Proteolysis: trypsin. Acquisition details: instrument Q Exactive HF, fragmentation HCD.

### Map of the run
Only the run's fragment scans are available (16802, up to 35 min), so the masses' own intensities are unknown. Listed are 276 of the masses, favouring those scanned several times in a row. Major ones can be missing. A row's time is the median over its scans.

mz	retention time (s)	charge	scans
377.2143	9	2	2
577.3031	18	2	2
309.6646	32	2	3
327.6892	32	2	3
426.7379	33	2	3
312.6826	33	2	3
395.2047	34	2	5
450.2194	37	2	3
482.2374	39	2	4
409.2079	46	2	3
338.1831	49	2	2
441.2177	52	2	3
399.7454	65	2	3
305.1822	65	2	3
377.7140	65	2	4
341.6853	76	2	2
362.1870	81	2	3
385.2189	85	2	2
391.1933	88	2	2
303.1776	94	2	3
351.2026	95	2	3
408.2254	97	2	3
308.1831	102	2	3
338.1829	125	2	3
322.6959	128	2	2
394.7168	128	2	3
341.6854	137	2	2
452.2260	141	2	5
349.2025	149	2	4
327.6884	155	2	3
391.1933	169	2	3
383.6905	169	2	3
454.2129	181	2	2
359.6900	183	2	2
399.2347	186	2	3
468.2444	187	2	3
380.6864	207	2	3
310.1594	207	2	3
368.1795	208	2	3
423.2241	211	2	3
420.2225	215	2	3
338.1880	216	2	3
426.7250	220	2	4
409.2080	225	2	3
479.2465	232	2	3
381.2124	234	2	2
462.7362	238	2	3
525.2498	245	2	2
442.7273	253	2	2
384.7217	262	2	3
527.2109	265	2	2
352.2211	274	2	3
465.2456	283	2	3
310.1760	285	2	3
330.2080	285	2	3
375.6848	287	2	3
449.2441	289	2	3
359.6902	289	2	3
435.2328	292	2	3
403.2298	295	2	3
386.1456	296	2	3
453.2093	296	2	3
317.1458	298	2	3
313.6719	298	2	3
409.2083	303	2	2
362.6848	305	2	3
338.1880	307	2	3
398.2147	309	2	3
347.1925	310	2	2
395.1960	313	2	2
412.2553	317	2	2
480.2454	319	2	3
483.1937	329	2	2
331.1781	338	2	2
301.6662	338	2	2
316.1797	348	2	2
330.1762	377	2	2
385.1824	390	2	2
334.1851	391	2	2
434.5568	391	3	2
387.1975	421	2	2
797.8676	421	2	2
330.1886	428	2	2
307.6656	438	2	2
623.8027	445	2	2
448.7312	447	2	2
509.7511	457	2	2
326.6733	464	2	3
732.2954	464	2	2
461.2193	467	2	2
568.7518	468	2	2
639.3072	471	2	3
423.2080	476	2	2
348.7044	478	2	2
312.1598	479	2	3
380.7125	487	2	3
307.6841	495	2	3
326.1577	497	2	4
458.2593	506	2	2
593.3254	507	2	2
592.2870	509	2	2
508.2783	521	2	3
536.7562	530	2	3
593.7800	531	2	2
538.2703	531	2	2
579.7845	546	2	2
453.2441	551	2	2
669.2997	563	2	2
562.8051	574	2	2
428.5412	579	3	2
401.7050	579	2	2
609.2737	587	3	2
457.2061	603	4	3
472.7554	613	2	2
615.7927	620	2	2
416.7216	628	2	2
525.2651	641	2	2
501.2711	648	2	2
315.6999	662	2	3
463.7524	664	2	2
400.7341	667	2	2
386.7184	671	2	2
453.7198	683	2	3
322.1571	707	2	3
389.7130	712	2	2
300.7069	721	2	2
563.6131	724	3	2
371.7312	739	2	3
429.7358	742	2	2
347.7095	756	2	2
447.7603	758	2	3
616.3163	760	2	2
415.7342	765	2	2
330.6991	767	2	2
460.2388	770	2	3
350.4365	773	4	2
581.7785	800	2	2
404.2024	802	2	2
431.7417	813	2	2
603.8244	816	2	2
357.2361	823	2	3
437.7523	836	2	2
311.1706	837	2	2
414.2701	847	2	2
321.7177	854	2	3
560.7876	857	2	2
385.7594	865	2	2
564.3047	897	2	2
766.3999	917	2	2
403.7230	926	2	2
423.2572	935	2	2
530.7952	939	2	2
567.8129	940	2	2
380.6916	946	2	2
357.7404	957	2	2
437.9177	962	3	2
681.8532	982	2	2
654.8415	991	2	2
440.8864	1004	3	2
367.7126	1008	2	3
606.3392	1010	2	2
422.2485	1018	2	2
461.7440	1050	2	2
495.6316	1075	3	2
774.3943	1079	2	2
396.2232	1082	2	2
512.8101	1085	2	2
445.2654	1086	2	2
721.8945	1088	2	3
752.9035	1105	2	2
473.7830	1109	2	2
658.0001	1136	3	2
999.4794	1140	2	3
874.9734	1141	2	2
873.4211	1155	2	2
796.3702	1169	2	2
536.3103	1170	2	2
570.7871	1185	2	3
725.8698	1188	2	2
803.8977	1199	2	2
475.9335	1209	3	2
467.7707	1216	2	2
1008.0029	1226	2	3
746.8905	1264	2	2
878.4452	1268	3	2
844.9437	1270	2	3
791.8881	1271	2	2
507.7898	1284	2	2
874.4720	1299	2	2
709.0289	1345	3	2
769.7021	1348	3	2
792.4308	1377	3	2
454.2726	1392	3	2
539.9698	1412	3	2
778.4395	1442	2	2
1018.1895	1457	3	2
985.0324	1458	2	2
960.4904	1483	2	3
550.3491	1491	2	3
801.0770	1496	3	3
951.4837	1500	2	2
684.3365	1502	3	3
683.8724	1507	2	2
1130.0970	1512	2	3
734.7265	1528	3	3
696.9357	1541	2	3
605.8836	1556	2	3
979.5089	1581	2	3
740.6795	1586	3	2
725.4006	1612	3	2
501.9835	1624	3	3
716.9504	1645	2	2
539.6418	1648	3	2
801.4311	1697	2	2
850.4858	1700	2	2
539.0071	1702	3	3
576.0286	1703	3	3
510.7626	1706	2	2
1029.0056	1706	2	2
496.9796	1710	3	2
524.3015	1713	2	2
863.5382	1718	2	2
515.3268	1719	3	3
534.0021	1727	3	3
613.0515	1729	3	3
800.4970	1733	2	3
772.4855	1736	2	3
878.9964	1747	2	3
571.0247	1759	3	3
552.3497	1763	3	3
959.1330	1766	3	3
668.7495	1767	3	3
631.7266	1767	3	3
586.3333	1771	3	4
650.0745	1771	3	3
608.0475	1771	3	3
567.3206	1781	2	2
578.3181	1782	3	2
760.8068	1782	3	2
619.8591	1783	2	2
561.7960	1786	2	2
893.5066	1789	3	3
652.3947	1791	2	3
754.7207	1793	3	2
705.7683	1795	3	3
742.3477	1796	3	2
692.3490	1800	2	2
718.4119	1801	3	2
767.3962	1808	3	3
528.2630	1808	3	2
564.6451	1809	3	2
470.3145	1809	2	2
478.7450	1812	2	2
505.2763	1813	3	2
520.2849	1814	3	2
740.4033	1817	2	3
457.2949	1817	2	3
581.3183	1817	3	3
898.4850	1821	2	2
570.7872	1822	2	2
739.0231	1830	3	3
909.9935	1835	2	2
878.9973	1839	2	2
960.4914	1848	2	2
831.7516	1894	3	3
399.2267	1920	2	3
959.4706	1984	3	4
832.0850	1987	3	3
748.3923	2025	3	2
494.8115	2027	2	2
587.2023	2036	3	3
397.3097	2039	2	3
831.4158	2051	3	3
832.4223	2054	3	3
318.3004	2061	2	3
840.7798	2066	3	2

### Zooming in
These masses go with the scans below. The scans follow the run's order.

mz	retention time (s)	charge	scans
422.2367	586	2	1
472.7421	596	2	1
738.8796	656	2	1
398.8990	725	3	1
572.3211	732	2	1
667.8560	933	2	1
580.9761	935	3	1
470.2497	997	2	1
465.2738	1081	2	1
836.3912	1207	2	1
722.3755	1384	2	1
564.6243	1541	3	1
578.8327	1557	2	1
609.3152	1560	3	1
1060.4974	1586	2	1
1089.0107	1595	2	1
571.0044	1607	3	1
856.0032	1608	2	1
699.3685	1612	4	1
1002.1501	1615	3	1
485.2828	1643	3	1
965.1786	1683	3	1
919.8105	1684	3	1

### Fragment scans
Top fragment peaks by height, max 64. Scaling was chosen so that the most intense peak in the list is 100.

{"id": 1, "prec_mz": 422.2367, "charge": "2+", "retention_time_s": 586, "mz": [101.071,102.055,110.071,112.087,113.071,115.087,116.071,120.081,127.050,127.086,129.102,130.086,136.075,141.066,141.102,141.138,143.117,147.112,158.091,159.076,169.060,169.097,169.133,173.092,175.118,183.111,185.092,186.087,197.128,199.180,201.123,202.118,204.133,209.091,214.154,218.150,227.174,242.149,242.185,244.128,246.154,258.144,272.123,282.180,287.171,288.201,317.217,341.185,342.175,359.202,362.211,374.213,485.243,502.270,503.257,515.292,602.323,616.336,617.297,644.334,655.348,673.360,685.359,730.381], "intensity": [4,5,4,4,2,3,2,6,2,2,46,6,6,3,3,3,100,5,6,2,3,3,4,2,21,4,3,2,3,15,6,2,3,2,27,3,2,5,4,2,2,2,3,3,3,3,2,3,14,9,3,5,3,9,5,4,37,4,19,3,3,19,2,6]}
Candidate sequences:
- LLDQQAR (prob. 45%)
- ILNQEAR (prob. 40%)
The evidence is split between these peptides.
Matched peaks, assuming the first: 175.118 -> y1; 246.154 -> y2; 374.213 -> y3; 502.270 -> y4; 617.297 -> y5; 730.381 -> y6; 227.174 -> b2; 158.091 -> y1-NH3; 485.243 -> y4-NH3; 199.180 -> a2; 101.071 -> imm Q; 112.087 -> imm R-NH3

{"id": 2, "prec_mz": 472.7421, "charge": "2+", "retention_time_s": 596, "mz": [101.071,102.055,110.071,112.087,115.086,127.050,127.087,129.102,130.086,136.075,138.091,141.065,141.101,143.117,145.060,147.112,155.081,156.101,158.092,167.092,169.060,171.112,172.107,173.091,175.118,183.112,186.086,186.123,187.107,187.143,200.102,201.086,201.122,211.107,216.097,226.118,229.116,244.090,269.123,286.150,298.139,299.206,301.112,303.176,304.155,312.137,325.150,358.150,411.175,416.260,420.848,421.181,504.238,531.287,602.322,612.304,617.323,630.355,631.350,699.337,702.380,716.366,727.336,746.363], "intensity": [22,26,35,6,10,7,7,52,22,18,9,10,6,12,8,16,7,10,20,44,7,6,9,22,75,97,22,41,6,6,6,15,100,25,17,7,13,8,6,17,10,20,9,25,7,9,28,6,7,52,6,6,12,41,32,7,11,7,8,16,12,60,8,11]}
Candidate sequences:
- EVNADIQR (prob. 99%)
Matched peaks: 175.118 -> y1; 303.176 -> y2; 416.260 -> y3; 531.287 -> y4; 602.322 -> y5; 716.366 -> y6; 229.116 -> b2; 158.092 -> y1-NH3; 286.150 -> y2-NH3; 699.337 -> y6-NH3; 211.107 -> b2-H2O; 325.150 -> b3-H2O; 102.055 -> a1; 201.122 -> a2; 186.086 -> int NA; 301.112 -> int NAD; 101.071 -> imm Q; 112.087 -> imm R-NH3

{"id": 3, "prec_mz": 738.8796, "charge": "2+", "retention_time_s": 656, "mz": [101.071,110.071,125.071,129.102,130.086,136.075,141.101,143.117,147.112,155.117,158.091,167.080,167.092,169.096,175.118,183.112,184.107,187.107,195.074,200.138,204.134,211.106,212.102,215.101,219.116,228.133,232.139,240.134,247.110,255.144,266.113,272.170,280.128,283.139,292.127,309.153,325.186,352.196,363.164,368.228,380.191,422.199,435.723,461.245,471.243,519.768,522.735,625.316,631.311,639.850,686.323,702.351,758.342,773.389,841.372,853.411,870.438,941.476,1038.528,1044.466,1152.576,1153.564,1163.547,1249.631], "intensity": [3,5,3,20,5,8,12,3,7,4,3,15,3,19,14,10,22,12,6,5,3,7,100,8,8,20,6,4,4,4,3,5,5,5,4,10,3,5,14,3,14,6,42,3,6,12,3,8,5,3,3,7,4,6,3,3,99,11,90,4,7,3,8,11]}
Candidate sequences:
- LNPNPAPAANSSAPR (prob. 99%)
Matched peaks: 175.118 -> y1; 272.170 -> y2; 631.311 -> y6; 702.351 -> y7; 773.389 -> y8; 870.438 -> y9; 435.723 -> y9++; 941.476 -> y10; 471.243 -> y10++; 1038.528 -> y11; 519.768 -> y11++; 1152.576 -> y12; 1249.631 -> y13; 625.316 -> y13++; 228.133 -> b2; 325.186 -> b3; 158.091 -> y1-NH3; 255.144 -> y2-NH3; 853.411 -> y9-NH3; 211.106 -> b2-NH3; 422.199 -> b4-NH3; 200.138 -> a2; 141.101 -> int PA-CO; 169.096 -> int PA; 184.107 -> int NP-CO; 212.102 -> int NP; 240.134 -> int APA; 283.139 -> int NPA; 309.153 -> int PNP; 380.191 -> int PNPA

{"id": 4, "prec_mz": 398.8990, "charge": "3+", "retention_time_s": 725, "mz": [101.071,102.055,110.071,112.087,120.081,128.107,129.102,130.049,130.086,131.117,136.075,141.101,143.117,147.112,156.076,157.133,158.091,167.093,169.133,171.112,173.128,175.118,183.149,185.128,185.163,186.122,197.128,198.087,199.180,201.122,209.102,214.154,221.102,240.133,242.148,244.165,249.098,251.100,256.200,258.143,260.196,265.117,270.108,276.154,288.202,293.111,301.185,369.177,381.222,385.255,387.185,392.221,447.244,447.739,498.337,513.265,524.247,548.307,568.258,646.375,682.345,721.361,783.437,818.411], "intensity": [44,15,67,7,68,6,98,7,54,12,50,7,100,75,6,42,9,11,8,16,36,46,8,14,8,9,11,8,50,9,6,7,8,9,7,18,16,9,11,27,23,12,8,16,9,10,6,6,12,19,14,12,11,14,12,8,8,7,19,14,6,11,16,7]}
Candidate sequences:
- VAIQHADTVIK (prob. 99%)
Matched peaks: 147.112 -> y1; 260.196 -> y2; 646.375 -> y6; 783.437 -> y7; 392.221 -> y7++; 548.307 -> y10++; 171.112 -> b2; 129.102 -> y1-H2O; 130.086 -> y1-NH3; 447.244 -> y8-H2O++; 447.739 -> y8-NH3++; 818.411 -> b8-H2O; 143.117 -> a2; 256.200 -> a3; 387.185 -> int ADTV; 101.071 -> imm Q; 110.071 -> imm H

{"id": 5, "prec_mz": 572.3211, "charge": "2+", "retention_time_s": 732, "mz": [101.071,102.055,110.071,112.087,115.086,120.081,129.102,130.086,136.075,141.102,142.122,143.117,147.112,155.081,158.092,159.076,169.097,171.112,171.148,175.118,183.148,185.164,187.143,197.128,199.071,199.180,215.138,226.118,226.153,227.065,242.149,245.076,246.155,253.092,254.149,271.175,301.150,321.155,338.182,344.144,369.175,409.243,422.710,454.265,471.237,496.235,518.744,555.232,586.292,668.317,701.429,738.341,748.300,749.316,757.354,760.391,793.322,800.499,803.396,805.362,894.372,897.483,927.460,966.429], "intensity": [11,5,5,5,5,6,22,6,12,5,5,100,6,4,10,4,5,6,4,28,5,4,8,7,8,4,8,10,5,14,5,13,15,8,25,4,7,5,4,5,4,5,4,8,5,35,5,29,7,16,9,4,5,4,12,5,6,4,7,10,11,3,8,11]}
Candidate sequences:
- EDVVAAVANKK (prob. 90%)
Matched peaks: 147.112 -> y1; 701.429 -> y7; 800.499 -> y8; 245.076 -> b2; 344.144 -> b3; 129.102 -> y1-H2O; 130.086 -> y1-NH3; 227.065 -> b2-H2O; 496.235 -> b5-H2O; 102.055 -> a1

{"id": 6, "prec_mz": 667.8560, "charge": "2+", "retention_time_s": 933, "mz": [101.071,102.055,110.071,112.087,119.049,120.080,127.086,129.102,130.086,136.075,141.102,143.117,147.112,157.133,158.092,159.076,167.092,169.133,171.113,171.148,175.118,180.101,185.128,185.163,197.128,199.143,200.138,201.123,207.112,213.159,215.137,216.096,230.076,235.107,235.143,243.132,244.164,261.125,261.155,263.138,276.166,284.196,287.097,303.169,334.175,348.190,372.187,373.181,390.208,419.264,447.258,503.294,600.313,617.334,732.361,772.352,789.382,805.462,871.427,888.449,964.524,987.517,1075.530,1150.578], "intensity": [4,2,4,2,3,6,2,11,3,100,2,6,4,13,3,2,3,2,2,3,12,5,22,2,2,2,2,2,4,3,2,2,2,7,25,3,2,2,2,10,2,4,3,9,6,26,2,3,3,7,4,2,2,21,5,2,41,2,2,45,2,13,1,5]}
Candidate sequences:
- IAYVVGDNINTR (prob. 50%)
- LAYVVGDNINTR (prob. 50%)
The I/L forms fit the peaks equally well.
Matched peaks, assuming the first: 175.118 -> y1; 276.166 -> y2; 390.208 -> y3; 503.294 -> y4; 617.334 -> y5; 732.361 -> y6; 789.382 -> y7; 888.449 -> y8; 987.517 -> y9; 1150.578 -> y10; 185.128 -> b2; 348.190 -> b3; 447.258 -> b4; 158.092 -> y1-NH3; 373.181 -> y3-NH3; 600.313 -> y5-NH3; 772.352 -> y7-NH3; 871.427 -> y8-NH3; 157.133 -> a2; 419.264 -> a4; 171.148 -> int VV-CO; 199.143 -> int VV; 207.112 -> int AY-CO; 216.096 -> int NT; 230.076 -> int DN; 235.107 -> int AY; 235.143 -> int YV-CO; 263.138 -> int YV; 287.097 -> int GDN; 334.175 -> int AYV; 112.087 -> imm R-NH3; 136.075 -> imm Y

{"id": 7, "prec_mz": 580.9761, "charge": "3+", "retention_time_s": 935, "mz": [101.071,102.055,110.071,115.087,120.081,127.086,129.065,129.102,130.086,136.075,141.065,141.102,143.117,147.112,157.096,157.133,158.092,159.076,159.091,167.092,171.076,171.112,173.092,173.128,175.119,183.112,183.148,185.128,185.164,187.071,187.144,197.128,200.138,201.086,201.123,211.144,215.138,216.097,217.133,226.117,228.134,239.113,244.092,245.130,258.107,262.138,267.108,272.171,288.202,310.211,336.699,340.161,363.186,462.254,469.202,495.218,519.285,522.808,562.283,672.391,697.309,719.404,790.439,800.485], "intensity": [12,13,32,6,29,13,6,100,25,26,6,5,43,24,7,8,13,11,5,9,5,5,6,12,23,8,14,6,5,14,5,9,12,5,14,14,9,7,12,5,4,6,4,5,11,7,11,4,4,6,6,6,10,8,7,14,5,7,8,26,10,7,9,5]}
Candidate sequences:
- TTHELDPFKPIVTDK (prob. 99%)
Matched peaks: 147.112 -> y1; 262.138 -> y2; 363.186 -> y3; 462.254 -> y4; 672.391 -> y6; 336.699 -> y6++; 800.485 -> y7; 522.808 -> y9++; 340.161 -> b3; 469.202 -> b4; 697.309 -> b6; 129.102 -> y1-H2O; 130.086 -> y1-NH3; 173.092 -> y3-H2O++; 310.211 -> int PIV; 495.218 -> int HELD; 102.055 -> imm E; 110.071 -> imm H; 120.081 -> imm F

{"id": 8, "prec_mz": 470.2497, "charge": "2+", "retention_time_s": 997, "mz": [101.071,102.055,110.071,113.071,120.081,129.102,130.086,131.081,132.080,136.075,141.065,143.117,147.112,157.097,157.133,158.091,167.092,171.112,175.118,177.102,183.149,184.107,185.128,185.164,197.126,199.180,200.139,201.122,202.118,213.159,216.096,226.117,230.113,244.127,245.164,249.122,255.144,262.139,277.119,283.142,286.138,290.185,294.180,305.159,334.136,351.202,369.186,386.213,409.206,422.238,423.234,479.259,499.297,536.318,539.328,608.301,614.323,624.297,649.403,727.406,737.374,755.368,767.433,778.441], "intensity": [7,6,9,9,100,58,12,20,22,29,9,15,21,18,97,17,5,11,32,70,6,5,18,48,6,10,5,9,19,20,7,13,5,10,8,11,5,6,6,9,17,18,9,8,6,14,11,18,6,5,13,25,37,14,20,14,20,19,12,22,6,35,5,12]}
Candidate sequences:
- AIFEGAGFK (prob. 99%)
Matched peaks: 147.112 -> y1; 294.180 -> y2; 351.202 -> y3; 422.238 -> y4; 479.259 -> y5; 608.301 -> y6; 755.368 -> y7; 185.128 -> b2; 129.102 -> y1-H2O; 130.086 -> y1-NH3; 369.186 -> y7-H2O++; 157.133 -> a2; 334.136 -> int FEG; 102.055 -> imm E; 120.081 -> imm F

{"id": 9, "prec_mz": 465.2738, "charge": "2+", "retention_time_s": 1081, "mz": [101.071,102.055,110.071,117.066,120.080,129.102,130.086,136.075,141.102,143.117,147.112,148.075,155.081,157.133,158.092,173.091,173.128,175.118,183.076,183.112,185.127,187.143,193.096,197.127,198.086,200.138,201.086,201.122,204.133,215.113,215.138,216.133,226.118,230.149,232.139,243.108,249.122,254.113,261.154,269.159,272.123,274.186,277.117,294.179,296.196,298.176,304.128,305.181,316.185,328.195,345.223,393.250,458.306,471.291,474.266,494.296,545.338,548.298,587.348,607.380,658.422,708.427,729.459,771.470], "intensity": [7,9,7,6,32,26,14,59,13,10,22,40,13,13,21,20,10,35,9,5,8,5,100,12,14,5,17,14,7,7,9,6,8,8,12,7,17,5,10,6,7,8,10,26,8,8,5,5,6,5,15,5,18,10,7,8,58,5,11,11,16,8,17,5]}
Candidate sequences:
- EAALSLLGR (prob. 99%)
Matched peaks: 175.118 -> y1; 232.139 -> y2; 345.223 -> y3; 458.306 -> y4; 545.338 -> y5; 658.422 -> y6; 729.459 -> y7; 201.086 -> b2; 272.123 -> b3; 158.092 -> y1-NH3; 215.113 -> y2-NH3; 328.195 -> y3-NH3; 183.076 -> b2-H2O; 254.113 -> b3-H2O; 102.055 -> a1; 173.091 -> a2

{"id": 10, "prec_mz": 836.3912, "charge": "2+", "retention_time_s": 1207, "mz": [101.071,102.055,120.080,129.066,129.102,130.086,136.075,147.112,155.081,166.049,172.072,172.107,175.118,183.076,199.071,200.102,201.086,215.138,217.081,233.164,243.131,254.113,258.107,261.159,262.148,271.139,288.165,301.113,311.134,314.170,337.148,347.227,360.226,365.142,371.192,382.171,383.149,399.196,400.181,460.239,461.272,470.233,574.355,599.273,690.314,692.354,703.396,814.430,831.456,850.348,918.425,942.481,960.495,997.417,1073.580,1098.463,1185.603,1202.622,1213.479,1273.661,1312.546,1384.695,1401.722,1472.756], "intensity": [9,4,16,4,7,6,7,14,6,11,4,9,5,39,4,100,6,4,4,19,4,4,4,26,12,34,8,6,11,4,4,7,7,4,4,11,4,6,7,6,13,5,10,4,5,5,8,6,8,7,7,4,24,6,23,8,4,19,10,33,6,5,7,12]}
Candidate sequences:
- LFVVDTFC(cam)GANADSR (prob. 99%)
Matched peaks: 175.118 -> y1; 262.148 -> y2; 690.314 -> y7; 850.348 -> y8; 997.417 -> y9; 1098.463 -> y10; 1213.479 -> y11; 1312.546 -> y12; 261.159 -> b2; 360.226 -> b3; 337.148 -> y7-NH3++; 233.164 -> a2; 120.080 -> imm F

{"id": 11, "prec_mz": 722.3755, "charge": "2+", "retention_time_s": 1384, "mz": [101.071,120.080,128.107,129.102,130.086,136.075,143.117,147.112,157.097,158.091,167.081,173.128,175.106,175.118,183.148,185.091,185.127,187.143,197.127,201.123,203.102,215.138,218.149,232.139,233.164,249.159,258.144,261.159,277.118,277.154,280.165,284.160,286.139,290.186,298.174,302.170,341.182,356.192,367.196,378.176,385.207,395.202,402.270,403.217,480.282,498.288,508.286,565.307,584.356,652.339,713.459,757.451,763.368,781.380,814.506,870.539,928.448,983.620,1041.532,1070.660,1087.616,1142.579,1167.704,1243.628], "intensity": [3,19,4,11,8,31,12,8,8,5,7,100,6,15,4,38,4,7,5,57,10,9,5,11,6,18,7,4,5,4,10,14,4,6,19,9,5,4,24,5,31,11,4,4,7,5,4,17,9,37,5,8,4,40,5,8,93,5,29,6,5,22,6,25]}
Candidate sequences:
- SITTLFESGLYGR (prob. 99%)
Matched peaks: 175.118 -> y1; 232.139 -> y2; 395.202 -> y3; 508.286 -> y4; 565.307 -> y5; 652.339 -> y6; 781.380 -> y7; 928.448 -> y8; 1041.532 -> y9; 1142.579 -> y10; 1243.628 -> y11; 201.123 -> b2; 302.170 -> b3; 403.217 -> b4; 158.091 -> y1-NH3; 378.176 -> y3-NH3; 763.368 -> y7-H2O; 284.160 -> b3-H2O; 385.207 -> b4-H2O; 498.288 -> b5-H2O; 173.128 -> a2; 175.106 -> int TT-CO; 185.091 -> int TT-H2O; 187.143 -> int IT-CO; 197.127 -> int IT-H2O; 203.102 -> int TT; 215.138 -> int IT; 233.164 -> int LF-CO; 249.159 -> int LY-CO; 258.144 -> int SGL; 261.159 -> int LF; 277.118 -> int FE; 277.154 -> int LY; 120.080 -> imm F; 136.075 -> imm Y

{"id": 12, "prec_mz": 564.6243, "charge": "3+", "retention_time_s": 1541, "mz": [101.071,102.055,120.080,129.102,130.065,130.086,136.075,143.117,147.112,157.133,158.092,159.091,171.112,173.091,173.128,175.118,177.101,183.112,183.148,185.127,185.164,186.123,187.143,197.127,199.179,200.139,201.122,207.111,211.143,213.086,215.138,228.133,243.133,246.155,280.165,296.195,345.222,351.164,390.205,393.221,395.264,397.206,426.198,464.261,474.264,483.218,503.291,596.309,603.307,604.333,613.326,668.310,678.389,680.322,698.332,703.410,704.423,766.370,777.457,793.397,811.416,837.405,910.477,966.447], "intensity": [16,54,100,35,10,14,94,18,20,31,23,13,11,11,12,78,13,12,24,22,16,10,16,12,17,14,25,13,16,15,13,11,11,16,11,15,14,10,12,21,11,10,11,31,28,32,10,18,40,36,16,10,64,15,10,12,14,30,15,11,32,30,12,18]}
Candidate sequences:
- (cam)-QSLGGLIEAYEEVAR (prob. 55%)
Matched peaks: 175.118 -> y1; 246.155 -> y2; 345.222 -> y3; 474.264 -> y4; 603.307 -> y5; 766.370 -> y6; 837.405 -> y7; 966.447 -> y8; 613.326 -> b6; 426.198 -> b4-NH3; 483.218 -> b5-NH3; 158.092 -> a1; 228.133 -> int LGG; 101.071 -> imm Q; 102.055 -> imm E; 136.075 -> imm Y

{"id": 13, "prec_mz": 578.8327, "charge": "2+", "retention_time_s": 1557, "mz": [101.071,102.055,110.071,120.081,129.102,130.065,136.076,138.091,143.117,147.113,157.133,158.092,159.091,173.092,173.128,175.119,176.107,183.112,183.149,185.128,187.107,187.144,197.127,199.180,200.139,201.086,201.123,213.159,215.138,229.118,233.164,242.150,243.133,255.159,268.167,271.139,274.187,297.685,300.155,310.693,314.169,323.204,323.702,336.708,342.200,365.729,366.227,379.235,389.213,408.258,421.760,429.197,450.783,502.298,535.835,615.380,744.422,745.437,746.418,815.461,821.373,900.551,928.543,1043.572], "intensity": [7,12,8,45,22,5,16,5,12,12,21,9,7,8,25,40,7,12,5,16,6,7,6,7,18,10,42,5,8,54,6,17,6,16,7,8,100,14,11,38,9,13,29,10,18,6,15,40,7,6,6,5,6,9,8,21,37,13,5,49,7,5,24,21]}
Candidate sequences:
- IDLAELLDVR (prob. 99%)
Matched peaks: 175.119 -> y1; 274.187 -> y2; 389.213 -> y3; 502.298 -> y4; 615.380 -> y5; 744.422 -> y6; 815.461 -> y7; 928.543 -> y8; 1043.572 -> y9; 229.118 -> b2; 342.200 -> b3; 158.092 -> y1-NH3; 201.123 -> a2; 157.133 -> int LA-CO; 173.092 -> int AE-CO; 185.128 -> int LA; 201.086 -> int AE; 215.138 -> int EL-CO; 243.133 -> int EL; 300.155 -> int DLA; 314.169 -> int LAE; 429.197 -> int DLAE; 102.055 -> imm E

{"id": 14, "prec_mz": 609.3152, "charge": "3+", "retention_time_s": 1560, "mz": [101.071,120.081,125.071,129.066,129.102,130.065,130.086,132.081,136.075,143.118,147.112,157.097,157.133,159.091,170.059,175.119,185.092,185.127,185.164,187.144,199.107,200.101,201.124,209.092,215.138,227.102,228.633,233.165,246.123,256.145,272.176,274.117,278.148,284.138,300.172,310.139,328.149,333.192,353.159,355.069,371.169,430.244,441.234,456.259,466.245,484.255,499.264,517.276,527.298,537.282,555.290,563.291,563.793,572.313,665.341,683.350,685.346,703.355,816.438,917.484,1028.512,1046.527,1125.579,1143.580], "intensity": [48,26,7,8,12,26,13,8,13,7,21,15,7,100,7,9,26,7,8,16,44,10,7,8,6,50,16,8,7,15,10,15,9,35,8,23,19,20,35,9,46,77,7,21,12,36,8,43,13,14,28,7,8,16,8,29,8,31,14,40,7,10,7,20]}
Candidate sequences:
- PSWLAQPETLWSPWK (prob. 99%)
Matched peaks: 147.112 -> y1; 333.192 -> y2; 430.244 -> y3; 517.276 -> y4; 703.355 -> y5; 816.438 -> y6; 917.484 -> y7; 1046.527 -> y8; 1143.580 -> y9; 185.092 -> b2; 371.169 -> b3; 484.255 -> b4; 555.290 -> b5; 683.350 -> b6; 129.102 -> y1-H2O; 130.086 -> y1-NH3; 499.264 -> y4-H2O; 685.346 -> y5-H2O; 1028.512 -> y8-H2O; 1125.579 -> y9-H2O; 563.291 -> y9-H2O++; 353.159 -> b3-H2O; 466.245 -> b4-H2O; 537.282 -> b5-H2O; 665.341 -> b6-H2O; 157.097 -> a2; 456.259 -> a4; 527.298 -> a5; 157.133 -> int LA-CO; 185.127 -> int LA; 187.144 -> int TL-CO; 199.107 -> int PE-CO; 200.101 -> int AQ; 209.092 -> int PE-H2O; 215.138 -> int TL; 227.102 -> int PE; 246.123 -> int SW-CO; 256.145 -> int PW-CO; 272.176 -> int WL-CO; 274.117 -> int SW; 284.138 -> int PW; 300.172 -> int WL; 310.139 -> int PET-H2O; 328.149 -> int PET; 441.234 -> int PETL; 101.071 -> imm Q; 159.091 -> imm W; 563.793 -> y9-H2O++ isotope

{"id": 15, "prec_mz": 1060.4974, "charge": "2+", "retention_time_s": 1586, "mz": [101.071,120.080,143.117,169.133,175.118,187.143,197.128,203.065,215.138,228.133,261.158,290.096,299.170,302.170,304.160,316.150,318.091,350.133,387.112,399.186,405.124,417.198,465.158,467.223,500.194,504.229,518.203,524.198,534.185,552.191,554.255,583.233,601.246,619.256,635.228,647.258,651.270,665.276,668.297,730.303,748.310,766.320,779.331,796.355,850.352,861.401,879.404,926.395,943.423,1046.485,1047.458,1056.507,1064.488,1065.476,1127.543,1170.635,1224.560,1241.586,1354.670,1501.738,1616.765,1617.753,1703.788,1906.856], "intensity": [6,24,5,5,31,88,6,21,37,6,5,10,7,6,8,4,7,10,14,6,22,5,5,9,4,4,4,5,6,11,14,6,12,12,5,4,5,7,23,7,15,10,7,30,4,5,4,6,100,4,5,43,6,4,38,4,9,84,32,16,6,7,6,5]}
Candidate sequences:
- TLSDSDFINAIFQNSYER (prob. 99%)
Matched peaks: 175.118 -> y1; 304.160 -> y2; 467.223 -> y3; 554.255 -> y4; 668.297 -> y5; 796.355 -> y6; 943.423 -> y7; 1056.507 -> y8; 1127.543 -> y9; 1241.586 -> y10; 1354.670 -> y11; 1501.738 -> y12; 1616.765 -> y13; 1703.788 -> y14; 215.138 -> b2; 302.170 -> b3; 417.198 -> b4; 504.229 -> b5; 619.256 -> b6; 766.320 -> b7; 879.404 -> b8; 1064.488 -> b10; 651.270 -> y5-NH3; 779.331 -> y6-NH3; 926.395 -> y7-NH3; 1224.560 -> y10-NH3; 197.128 -> b2-H2O; 399.186 -> b4-H2O; 601.246 -> b6-H2O; 748.310 -> b7-H2O; 861.401 -> b8-H2O; 1047.458 -> b10-NH3; 187.143 -> a2; 203.065 -> int SD; 228.133 -> int IN; 261.158 -> int FI; 290.096 -> int SDS; 299.170 -> int INA; 316.150 -> int LSD; 318.091 -> int DSD; 350.133 -> int SDF; 405.124 -> int SDSD; 465.158 -> int DSDF; 101.071 -> imm Q; 120.080 -> imm F

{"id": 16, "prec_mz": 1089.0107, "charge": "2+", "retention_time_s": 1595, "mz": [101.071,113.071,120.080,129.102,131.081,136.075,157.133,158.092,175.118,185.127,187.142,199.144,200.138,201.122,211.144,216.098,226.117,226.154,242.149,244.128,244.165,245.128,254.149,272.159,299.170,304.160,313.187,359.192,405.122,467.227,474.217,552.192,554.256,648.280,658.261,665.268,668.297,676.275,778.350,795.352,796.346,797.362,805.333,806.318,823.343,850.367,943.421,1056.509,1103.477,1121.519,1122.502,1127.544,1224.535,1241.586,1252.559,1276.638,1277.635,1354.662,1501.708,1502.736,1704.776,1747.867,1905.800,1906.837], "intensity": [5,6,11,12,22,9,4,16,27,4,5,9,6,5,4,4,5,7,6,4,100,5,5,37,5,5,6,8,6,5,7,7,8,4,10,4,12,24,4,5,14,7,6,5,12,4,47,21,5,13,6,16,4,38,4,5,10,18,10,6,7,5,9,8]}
Against scan 15, the neutral mass is about 57.03 Da heavier. The peaks in common include that scan's y4, y5, y6, y7, y8, y9, y10 and y11. Moved by the same mass: scan 15's b2 to 272.159, b3 to 359.192, b4 to 474.217, b6 to 676.275, b7 to 823.343.
Candidate sequences:
- (cam)-TLSDSDFINAIFQNSYER (prob. 65%)
Matched peaks: 175.118 -> y1; 304.160 -> y2; 467.227 -> y3; 554.256 -> y4; 668.297 -> y5; 796.346 -> y6; 943.421 -> y7; 1056.509 -> y8; 1127.544 -> y9; 1241.586 -> y10; 1354.662 -> y11; 272.159 -> b2; 359.192 -> b3; 474.217 -> b4; 676.275 -> b6; 823.343 -> b7; 1121.519 -> b10; 158.092 -> y1-NH3; 778.350 -> y6-H2O; 254.149 -> b2-H2O; 658.261 -> b6-H2O; 805.333 -> b7-H2O; 131.081 -> a1; 244.165 -> a2; 648.280 -> a6; 795.352 -> a7; 157.133 -> int AI-CO; 185.127 -> int AI; 201.122 -> int LS; 299.170 -> int INA; 405.122 -> int SDSD; 101.071 -> imm Q; 120.080 -> imm F; 136.075 -> imm Y

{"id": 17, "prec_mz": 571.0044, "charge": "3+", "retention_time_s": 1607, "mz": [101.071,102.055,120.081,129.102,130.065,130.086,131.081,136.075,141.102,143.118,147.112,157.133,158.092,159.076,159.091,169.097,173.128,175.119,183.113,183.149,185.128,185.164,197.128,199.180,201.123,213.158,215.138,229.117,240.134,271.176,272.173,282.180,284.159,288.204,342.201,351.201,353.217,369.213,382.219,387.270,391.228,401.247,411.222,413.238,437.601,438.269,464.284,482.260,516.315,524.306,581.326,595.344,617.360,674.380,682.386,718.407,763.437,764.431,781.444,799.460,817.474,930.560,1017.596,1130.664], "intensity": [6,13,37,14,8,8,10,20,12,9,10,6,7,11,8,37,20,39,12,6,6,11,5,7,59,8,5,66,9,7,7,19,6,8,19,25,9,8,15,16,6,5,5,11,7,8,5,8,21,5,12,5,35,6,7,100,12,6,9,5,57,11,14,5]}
Candidate sequences:
- VEIAPALSLVTTEVLR (prob. 99%)
Matched peaks: 175.119 -> y1; 288.204 -> y2; 387.270 -> y3; 516.315 -> y4; 617.360 -> y5; 718.407 -> y6; 817.474 -> y7; 930.560 -> y8; 1017.596 -> y9; 229.117 -> b2; 342.201 -> b3; 413.238 -> b4; 581.326 -> b6; 781.444 -> b8; 158.092 -> y1-NH3; 271.176 -> y2-NH3; 799.460 -> y7-H2O; 763.437 -> b8-H2O; 201.123 -> a2; 141.102 -> int AP-CO; 157.133 -> int IA-CO; 169.097 -> int AP; 185.128 -> int IA; 185.164 -> int LV-CO; 213.158 -> int LV; 240.134 -> int APA; 282.180 -> int IAP; 353.217 -> int IAPA; 369.213 -> int PALS; 411.222 -> int EIAP; 102.055 -> imm E

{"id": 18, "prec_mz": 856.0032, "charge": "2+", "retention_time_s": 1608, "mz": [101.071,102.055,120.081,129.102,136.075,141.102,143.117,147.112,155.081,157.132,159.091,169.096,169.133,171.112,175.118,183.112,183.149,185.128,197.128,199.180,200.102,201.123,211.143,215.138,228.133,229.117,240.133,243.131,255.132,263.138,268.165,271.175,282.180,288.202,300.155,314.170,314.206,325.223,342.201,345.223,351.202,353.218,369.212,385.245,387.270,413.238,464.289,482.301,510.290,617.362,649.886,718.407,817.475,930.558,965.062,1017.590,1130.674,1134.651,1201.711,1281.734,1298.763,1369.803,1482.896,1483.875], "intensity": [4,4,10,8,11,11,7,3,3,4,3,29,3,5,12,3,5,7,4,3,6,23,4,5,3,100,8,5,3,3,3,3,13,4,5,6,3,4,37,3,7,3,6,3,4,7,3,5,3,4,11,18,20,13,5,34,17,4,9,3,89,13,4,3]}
The same neutral mass as scan 17, at another charge and at about the same time. Recurring here: that scan's y1, y2, y3, y5, y6, y7, y8 and y9.
Candidate sequences:
- VEIAPALSLVTTEVLR (prob. 99%)
Matched peaks: 175.118 -> y1; 288.202 -> y2; 387.270 -> y3; 617.362 -> y5; 718.407 -> y6; 817.475 -> y7; 930.558 -> y8; 1017.590 -> y9; 1130.674 -> y10; 1201.711 -> y11; 1298.763 -> y12; 649.886 -> y12++; 1369.803 -> y13; 1482.896 -> y14; 229.117 -> b2; 342.201 -> b3; 413.238 -> b4; 510.290 -> b5; 271.175 -> y2-NH3; 1281.734 -> y12-NH3; 201.123 -> a2; 314.206 -> a3; 385.245 -> a4; 141.102 -> int AP-CO; 157.132 -> int IA-CO; 169.096 -> int AP; 185.128 -> int IA; 215.138 -> int EI-CO; 240.133 -> int APA; 243.131 -> int EI; 282.180 -> int IAP; 314.170 -> int EIA; 353.218 -> int IAPA; 369.212 -> int PALS; 102.055 -> imm E

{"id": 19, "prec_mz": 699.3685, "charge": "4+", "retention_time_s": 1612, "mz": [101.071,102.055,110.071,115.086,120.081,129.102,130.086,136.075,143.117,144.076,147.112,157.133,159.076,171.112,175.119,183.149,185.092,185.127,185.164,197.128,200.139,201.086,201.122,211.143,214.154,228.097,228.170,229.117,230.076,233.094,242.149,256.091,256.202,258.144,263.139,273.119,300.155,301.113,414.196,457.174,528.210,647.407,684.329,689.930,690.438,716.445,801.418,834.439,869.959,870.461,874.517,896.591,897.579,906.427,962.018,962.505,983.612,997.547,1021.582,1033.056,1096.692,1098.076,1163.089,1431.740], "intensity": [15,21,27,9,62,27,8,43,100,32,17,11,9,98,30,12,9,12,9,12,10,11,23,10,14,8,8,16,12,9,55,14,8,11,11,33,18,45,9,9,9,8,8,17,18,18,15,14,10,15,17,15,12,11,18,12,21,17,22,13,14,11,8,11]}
Candidate sequences:
- VAAVEMEAAAIAHVC(cam)HLFGTPFVVVR (prob. 99%)
Matched peaks: 175.119 -> y1; 716.445 -> y6; 874.517 -> y8; 1021.582 -> y9; 1431.740 -> y12; 834.439 -> y14++; 869.959 -> y15++; 962.018 -> y17++; 997.547 -> y18++; 1033.056 -> y19++; 1163.089 -> y21++; 171.112 -> b2; 242.149 -> b3; 143.117 -> a2; 214.154 -> a3; 157.133 -> int AI-CO; 159.076 -> int GT; 185.127 -> int AI; 201.086 -> int EA; 201.122 -> int VE-CO; 229.117 -> int VE; 300.155 -> int AVE; 102.055 -> imm E; 110.071 -> imm H; 120.081 -> imm F; 870.461 -> y15++ isotope

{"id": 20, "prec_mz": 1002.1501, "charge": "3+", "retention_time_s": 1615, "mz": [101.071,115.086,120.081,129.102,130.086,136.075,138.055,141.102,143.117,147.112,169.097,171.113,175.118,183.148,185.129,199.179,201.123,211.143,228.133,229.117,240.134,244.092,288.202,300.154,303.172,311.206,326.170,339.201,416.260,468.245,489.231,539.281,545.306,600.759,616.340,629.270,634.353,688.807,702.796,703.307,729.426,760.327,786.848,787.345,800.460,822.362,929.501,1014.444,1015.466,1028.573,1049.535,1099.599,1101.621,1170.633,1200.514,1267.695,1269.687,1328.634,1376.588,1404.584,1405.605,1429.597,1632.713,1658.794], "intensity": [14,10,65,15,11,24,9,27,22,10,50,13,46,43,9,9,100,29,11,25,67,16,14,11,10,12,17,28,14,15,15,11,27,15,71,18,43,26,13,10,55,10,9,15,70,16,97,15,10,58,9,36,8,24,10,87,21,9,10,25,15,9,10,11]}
Candidate sequences:
- DIPLYDADVQ(deam)QEEGFPASVEAIAEQIR (prob. 40%)
- DIPLYDADVQQ(deam)EEGFPASVEAIAEQIR (prob. 35%)
- DIPLYDADVQQEEGFPASVEAIAEQIR at M+1 (prob. 10%)
Deamidation and a 13C precursor both add about 1 Da.
Matched peaks, assuming the first: 175.118 -> y1; 288.202 -> y2; 416.260 -> y3; 545.306 -> y4; 616.340 -> y5; 729.426 -> y6; 800.460 -> y7; 929.501 -> y8; 1028.573 -> y9; 229.117 -> b2; 326.170 -> b3; 201.123 -> a2; 141.102 -> int PA-CO; 169.097 -> int PA; 183.148 -> int IP-CO; 185.129 -> int AI; 211.143 -> int IP; 300.154 -> int VEA; 489.231 -> int PLYD; 101.071 -> imm Q; 120.081 -> imm F; 136.075 -> imm Y

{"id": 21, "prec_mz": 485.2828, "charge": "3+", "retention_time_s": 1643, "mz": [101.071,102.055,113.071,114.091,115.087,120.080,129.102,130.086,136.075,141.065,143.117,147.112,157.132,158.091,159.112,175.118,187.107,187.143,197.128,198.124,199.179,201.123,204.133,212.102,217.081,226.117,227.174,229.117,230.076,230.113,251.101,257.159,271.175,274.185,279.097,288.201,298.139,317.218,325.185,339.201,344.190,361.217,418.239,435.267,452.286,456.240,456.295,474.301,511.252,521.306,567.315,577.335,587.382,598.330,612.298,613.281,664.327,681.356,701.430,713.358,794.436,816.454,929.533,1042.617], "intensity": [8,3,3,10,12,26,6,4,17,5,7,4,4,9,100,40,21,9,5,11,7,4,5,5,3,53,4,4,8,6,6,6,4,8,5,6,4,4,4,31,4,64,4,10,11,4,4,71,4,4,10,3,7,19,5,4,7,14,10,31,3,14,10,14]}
Candidate sequences:
- SVPQLIDNLLSVR (prob. 99%)
Matched peaks: 175.118 -> y1; 274.185 -> y2; 361.217 -> y3; 474.301 -> y4; 587.382 -> y5; 701.430 -> y6; 816.454 -> y7; 929.533 -> y8; 1042.617 -> y9; 187.107 -> b2; 158.091 -> y1-NH3; 257.159 -> y2-NH3; 344.190 -> y3-NH3; 456.295 -> y4-H2O; 577.335 -> y10-NH3++; 159.112 -> a2; 197.128 -> int VP; 198.124 -> int PQ-CO; 199.179 -> int LI-CO; 201.123 -> int LS; 226.117 -> int PQ; 227.174 -> int LI; 229.117 -> int ID; 230.076 -> int DN; 325.185 -> int VPQ; 339.201 -> int PQL; 452.286 -> int PQLI; 456.240 -> int LIDN; 681.356 -> int PQLIDN; 101.071 -> imm Q

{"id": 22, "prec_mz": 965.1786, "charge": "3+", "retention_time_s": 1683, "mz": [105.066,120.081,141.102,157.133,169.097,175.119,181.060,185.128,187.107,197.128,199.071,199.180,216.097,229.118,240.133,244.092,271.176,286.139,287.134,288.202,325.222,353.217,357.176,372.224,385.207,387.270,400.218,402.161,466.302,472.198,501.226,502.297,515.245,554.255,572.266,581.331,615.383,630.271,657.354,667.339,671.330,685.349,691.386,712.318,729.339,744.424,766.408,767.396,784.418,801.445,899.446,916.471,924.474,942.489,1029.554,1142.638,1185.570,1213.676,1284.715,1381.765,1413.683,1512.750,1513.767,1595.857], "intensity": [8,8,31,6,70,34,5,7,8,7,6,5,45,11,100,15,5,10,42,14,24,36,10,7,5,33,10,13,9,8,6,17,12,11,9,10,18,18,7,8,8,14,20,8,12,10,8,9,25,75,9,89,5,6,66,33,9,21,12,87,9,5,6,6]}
Candidate sequences:
- SQAIDGLVSANEIDVPAALIDGEIDVLR (prob. 99%)
Matched peaks: 175.119 -> y1; 288.202 -> y2; 387.270 -> y3; 502.297 -> y4; 615.383 -> y5; 744.424 -> y6; 801.445 -> y7; 916.471 -> y8; 1029.554 -> y9; 1142.638 -> y10; 1213.676 -> y11; 1284.715 -> y12; 1381.765 -> y13; 691.386 -> y13++; 1595.857 -> y15; 216.097 -> b2; 287.134 -> b3; 400.218 -> b4; 515.245 -> b5; 572.266 -> b6; 685.349 -> b7; 784.418 -> b8; 942.489 -> b10; 1185.570 -> b12; 1413.683 -> b14; 1512.750 -> b15; 271.176 -> y2-NH3; 899.446 -> y8-NH3; 199.071 -> b2-NH3; 554.255 -> b6-H2O; 667.339 -> b7-H2O; 766.408 -> b8-H2O; 767.396 -> b8-NH3; 924.474 -> b10-H2O; 372.224 -> a4; 657.354 -> a7; 141.102 -> int PA-CO; 157.133 -> int AI-CO; 169.097 -> int PA; 185.128 -> int AI; 187.107 -> int VS; 197.128 -> int VP; 229.118 -> int ID; 240.133 -> int PAA; 244.092 -> int NE; 286.139 -> int IDG; 353.217 -> int PAAL; 357.176 -> int NEI; 385.207 -> int DGLV; 402.161 -> int SANE; 466.302 -> int PAALI; 581.331 -> int PAALID

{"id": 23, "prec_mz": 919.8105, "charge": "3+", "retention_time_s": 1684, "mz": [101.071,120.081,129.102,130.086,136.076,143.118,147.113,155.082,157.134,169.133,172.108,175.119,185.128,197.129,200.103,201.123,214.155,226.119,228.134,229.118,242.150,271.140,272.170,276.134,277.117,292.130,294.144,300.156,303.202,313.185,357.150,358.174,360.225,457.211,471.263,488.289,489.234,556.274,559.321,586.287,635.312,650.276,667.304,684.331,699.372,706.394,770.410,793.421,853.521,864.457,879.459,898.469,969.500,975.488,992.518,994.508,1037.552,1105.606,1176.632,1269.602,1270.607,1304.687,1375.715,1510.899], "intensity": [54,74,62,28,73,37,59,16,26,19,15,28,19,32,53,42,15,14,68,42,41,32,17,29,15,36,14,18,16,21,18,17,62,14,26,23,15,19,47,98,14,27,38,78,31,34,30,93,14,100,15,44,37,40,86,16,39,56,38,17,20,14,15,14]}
Candidate sequences:
- LDVNNQPPYLDIAQALQASFAQGGVK (prob. 99%)
Matched peaks: 147.113 -> y1; 303.202 -> y3; 360.225 -> y4; 488.289 -> y5; 559.321 -> y6; 706.394 -> y7; 793.421 -> y8; 864.457 -> y9; 992.518 -> y10; 1105.606 -> y11; 1176.632 -> y12; 1304.687 -> y13; 1037.552 -> y20++; 229.118 -> b2; 556.274 -> b5; 684.331 -> b6; 1269.602 -> b11; 129.102 -> y1-H2O; 130.086 -> y1-NH3; 471.263 -> y5-NH3; 975.488 -> y10-NH3; 667.304 -> b6-NH3; 201.123 -> a2; 157.134 -> int IA-CO; 172.108 -> int AQ-CO; 185.128 -> int IA; 200.103 -> int AQ; 214.155 -> int LQ-CO; 226.119 -> int QP; 242.150 -> int LQ; 271.140 -> int AQA; 300.156 -> int DIA; 313.185 -> int IAQ; 357.150 -> int NNQ; 358.174 -> int PPY; 489.234 -> int PYLD; 586.287 -> int PPYLD; 699.372 -> int PPYLDI; 101.071 -> imm Q; 120.081 -> imm F; 136.076 -> imm Y; 1270.607 -> b11 isotope

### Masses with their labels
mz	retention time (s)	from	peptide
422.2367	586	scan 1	LLDQQAR (only a guess)
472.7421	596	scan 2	EVNADIQR
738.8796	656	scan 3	LNPNPAPAANSSAPR
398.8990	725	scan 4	VAIQHADTVIK
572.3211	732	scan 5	EDVVAAVANKK
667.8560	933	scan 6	IAYVVGDNINTR (I or L uncertain)
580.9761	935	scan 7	TTHELDPFKPIVTDK
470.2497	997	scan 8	AIFEGAGFK
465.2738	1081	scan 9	EAALSLLGR
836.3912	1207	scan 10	LFVVDTFC(cam)GANADSR
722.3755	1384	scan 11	SITTLFESGLYGR
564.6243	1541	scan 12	(cam)-QSLGGLIEAYEEVAR (uncertain)
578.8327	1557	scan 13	IDLAELLDVR
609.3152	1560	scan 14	PSWLAQPETLWSPWK
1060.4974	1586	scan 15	TLSDSDFINAIFQNSYER
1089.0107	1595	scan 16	(cam)-TLSDSDFINAIFQNSYER (uncertain)
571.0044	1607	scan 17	VEIAPALSLVTTEVLR
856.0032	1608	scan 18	VEIAPALSLVTTEVLR
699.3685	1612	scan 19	VAAVEMEAAAIAHVC(cam)HLFGTPFVVVR
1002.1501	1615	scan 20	DIPLYDADVQ(deam)QEEGFPASVEAIAEQIR (uncertain)
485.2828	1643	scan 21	SVPQLIDNLLSVR
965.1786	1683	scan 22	SQAIDGLVSANEIDVPAALIDGEIDVLR
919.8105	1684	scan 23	LDVNNQPPYLDIAQALQASFAQGGVK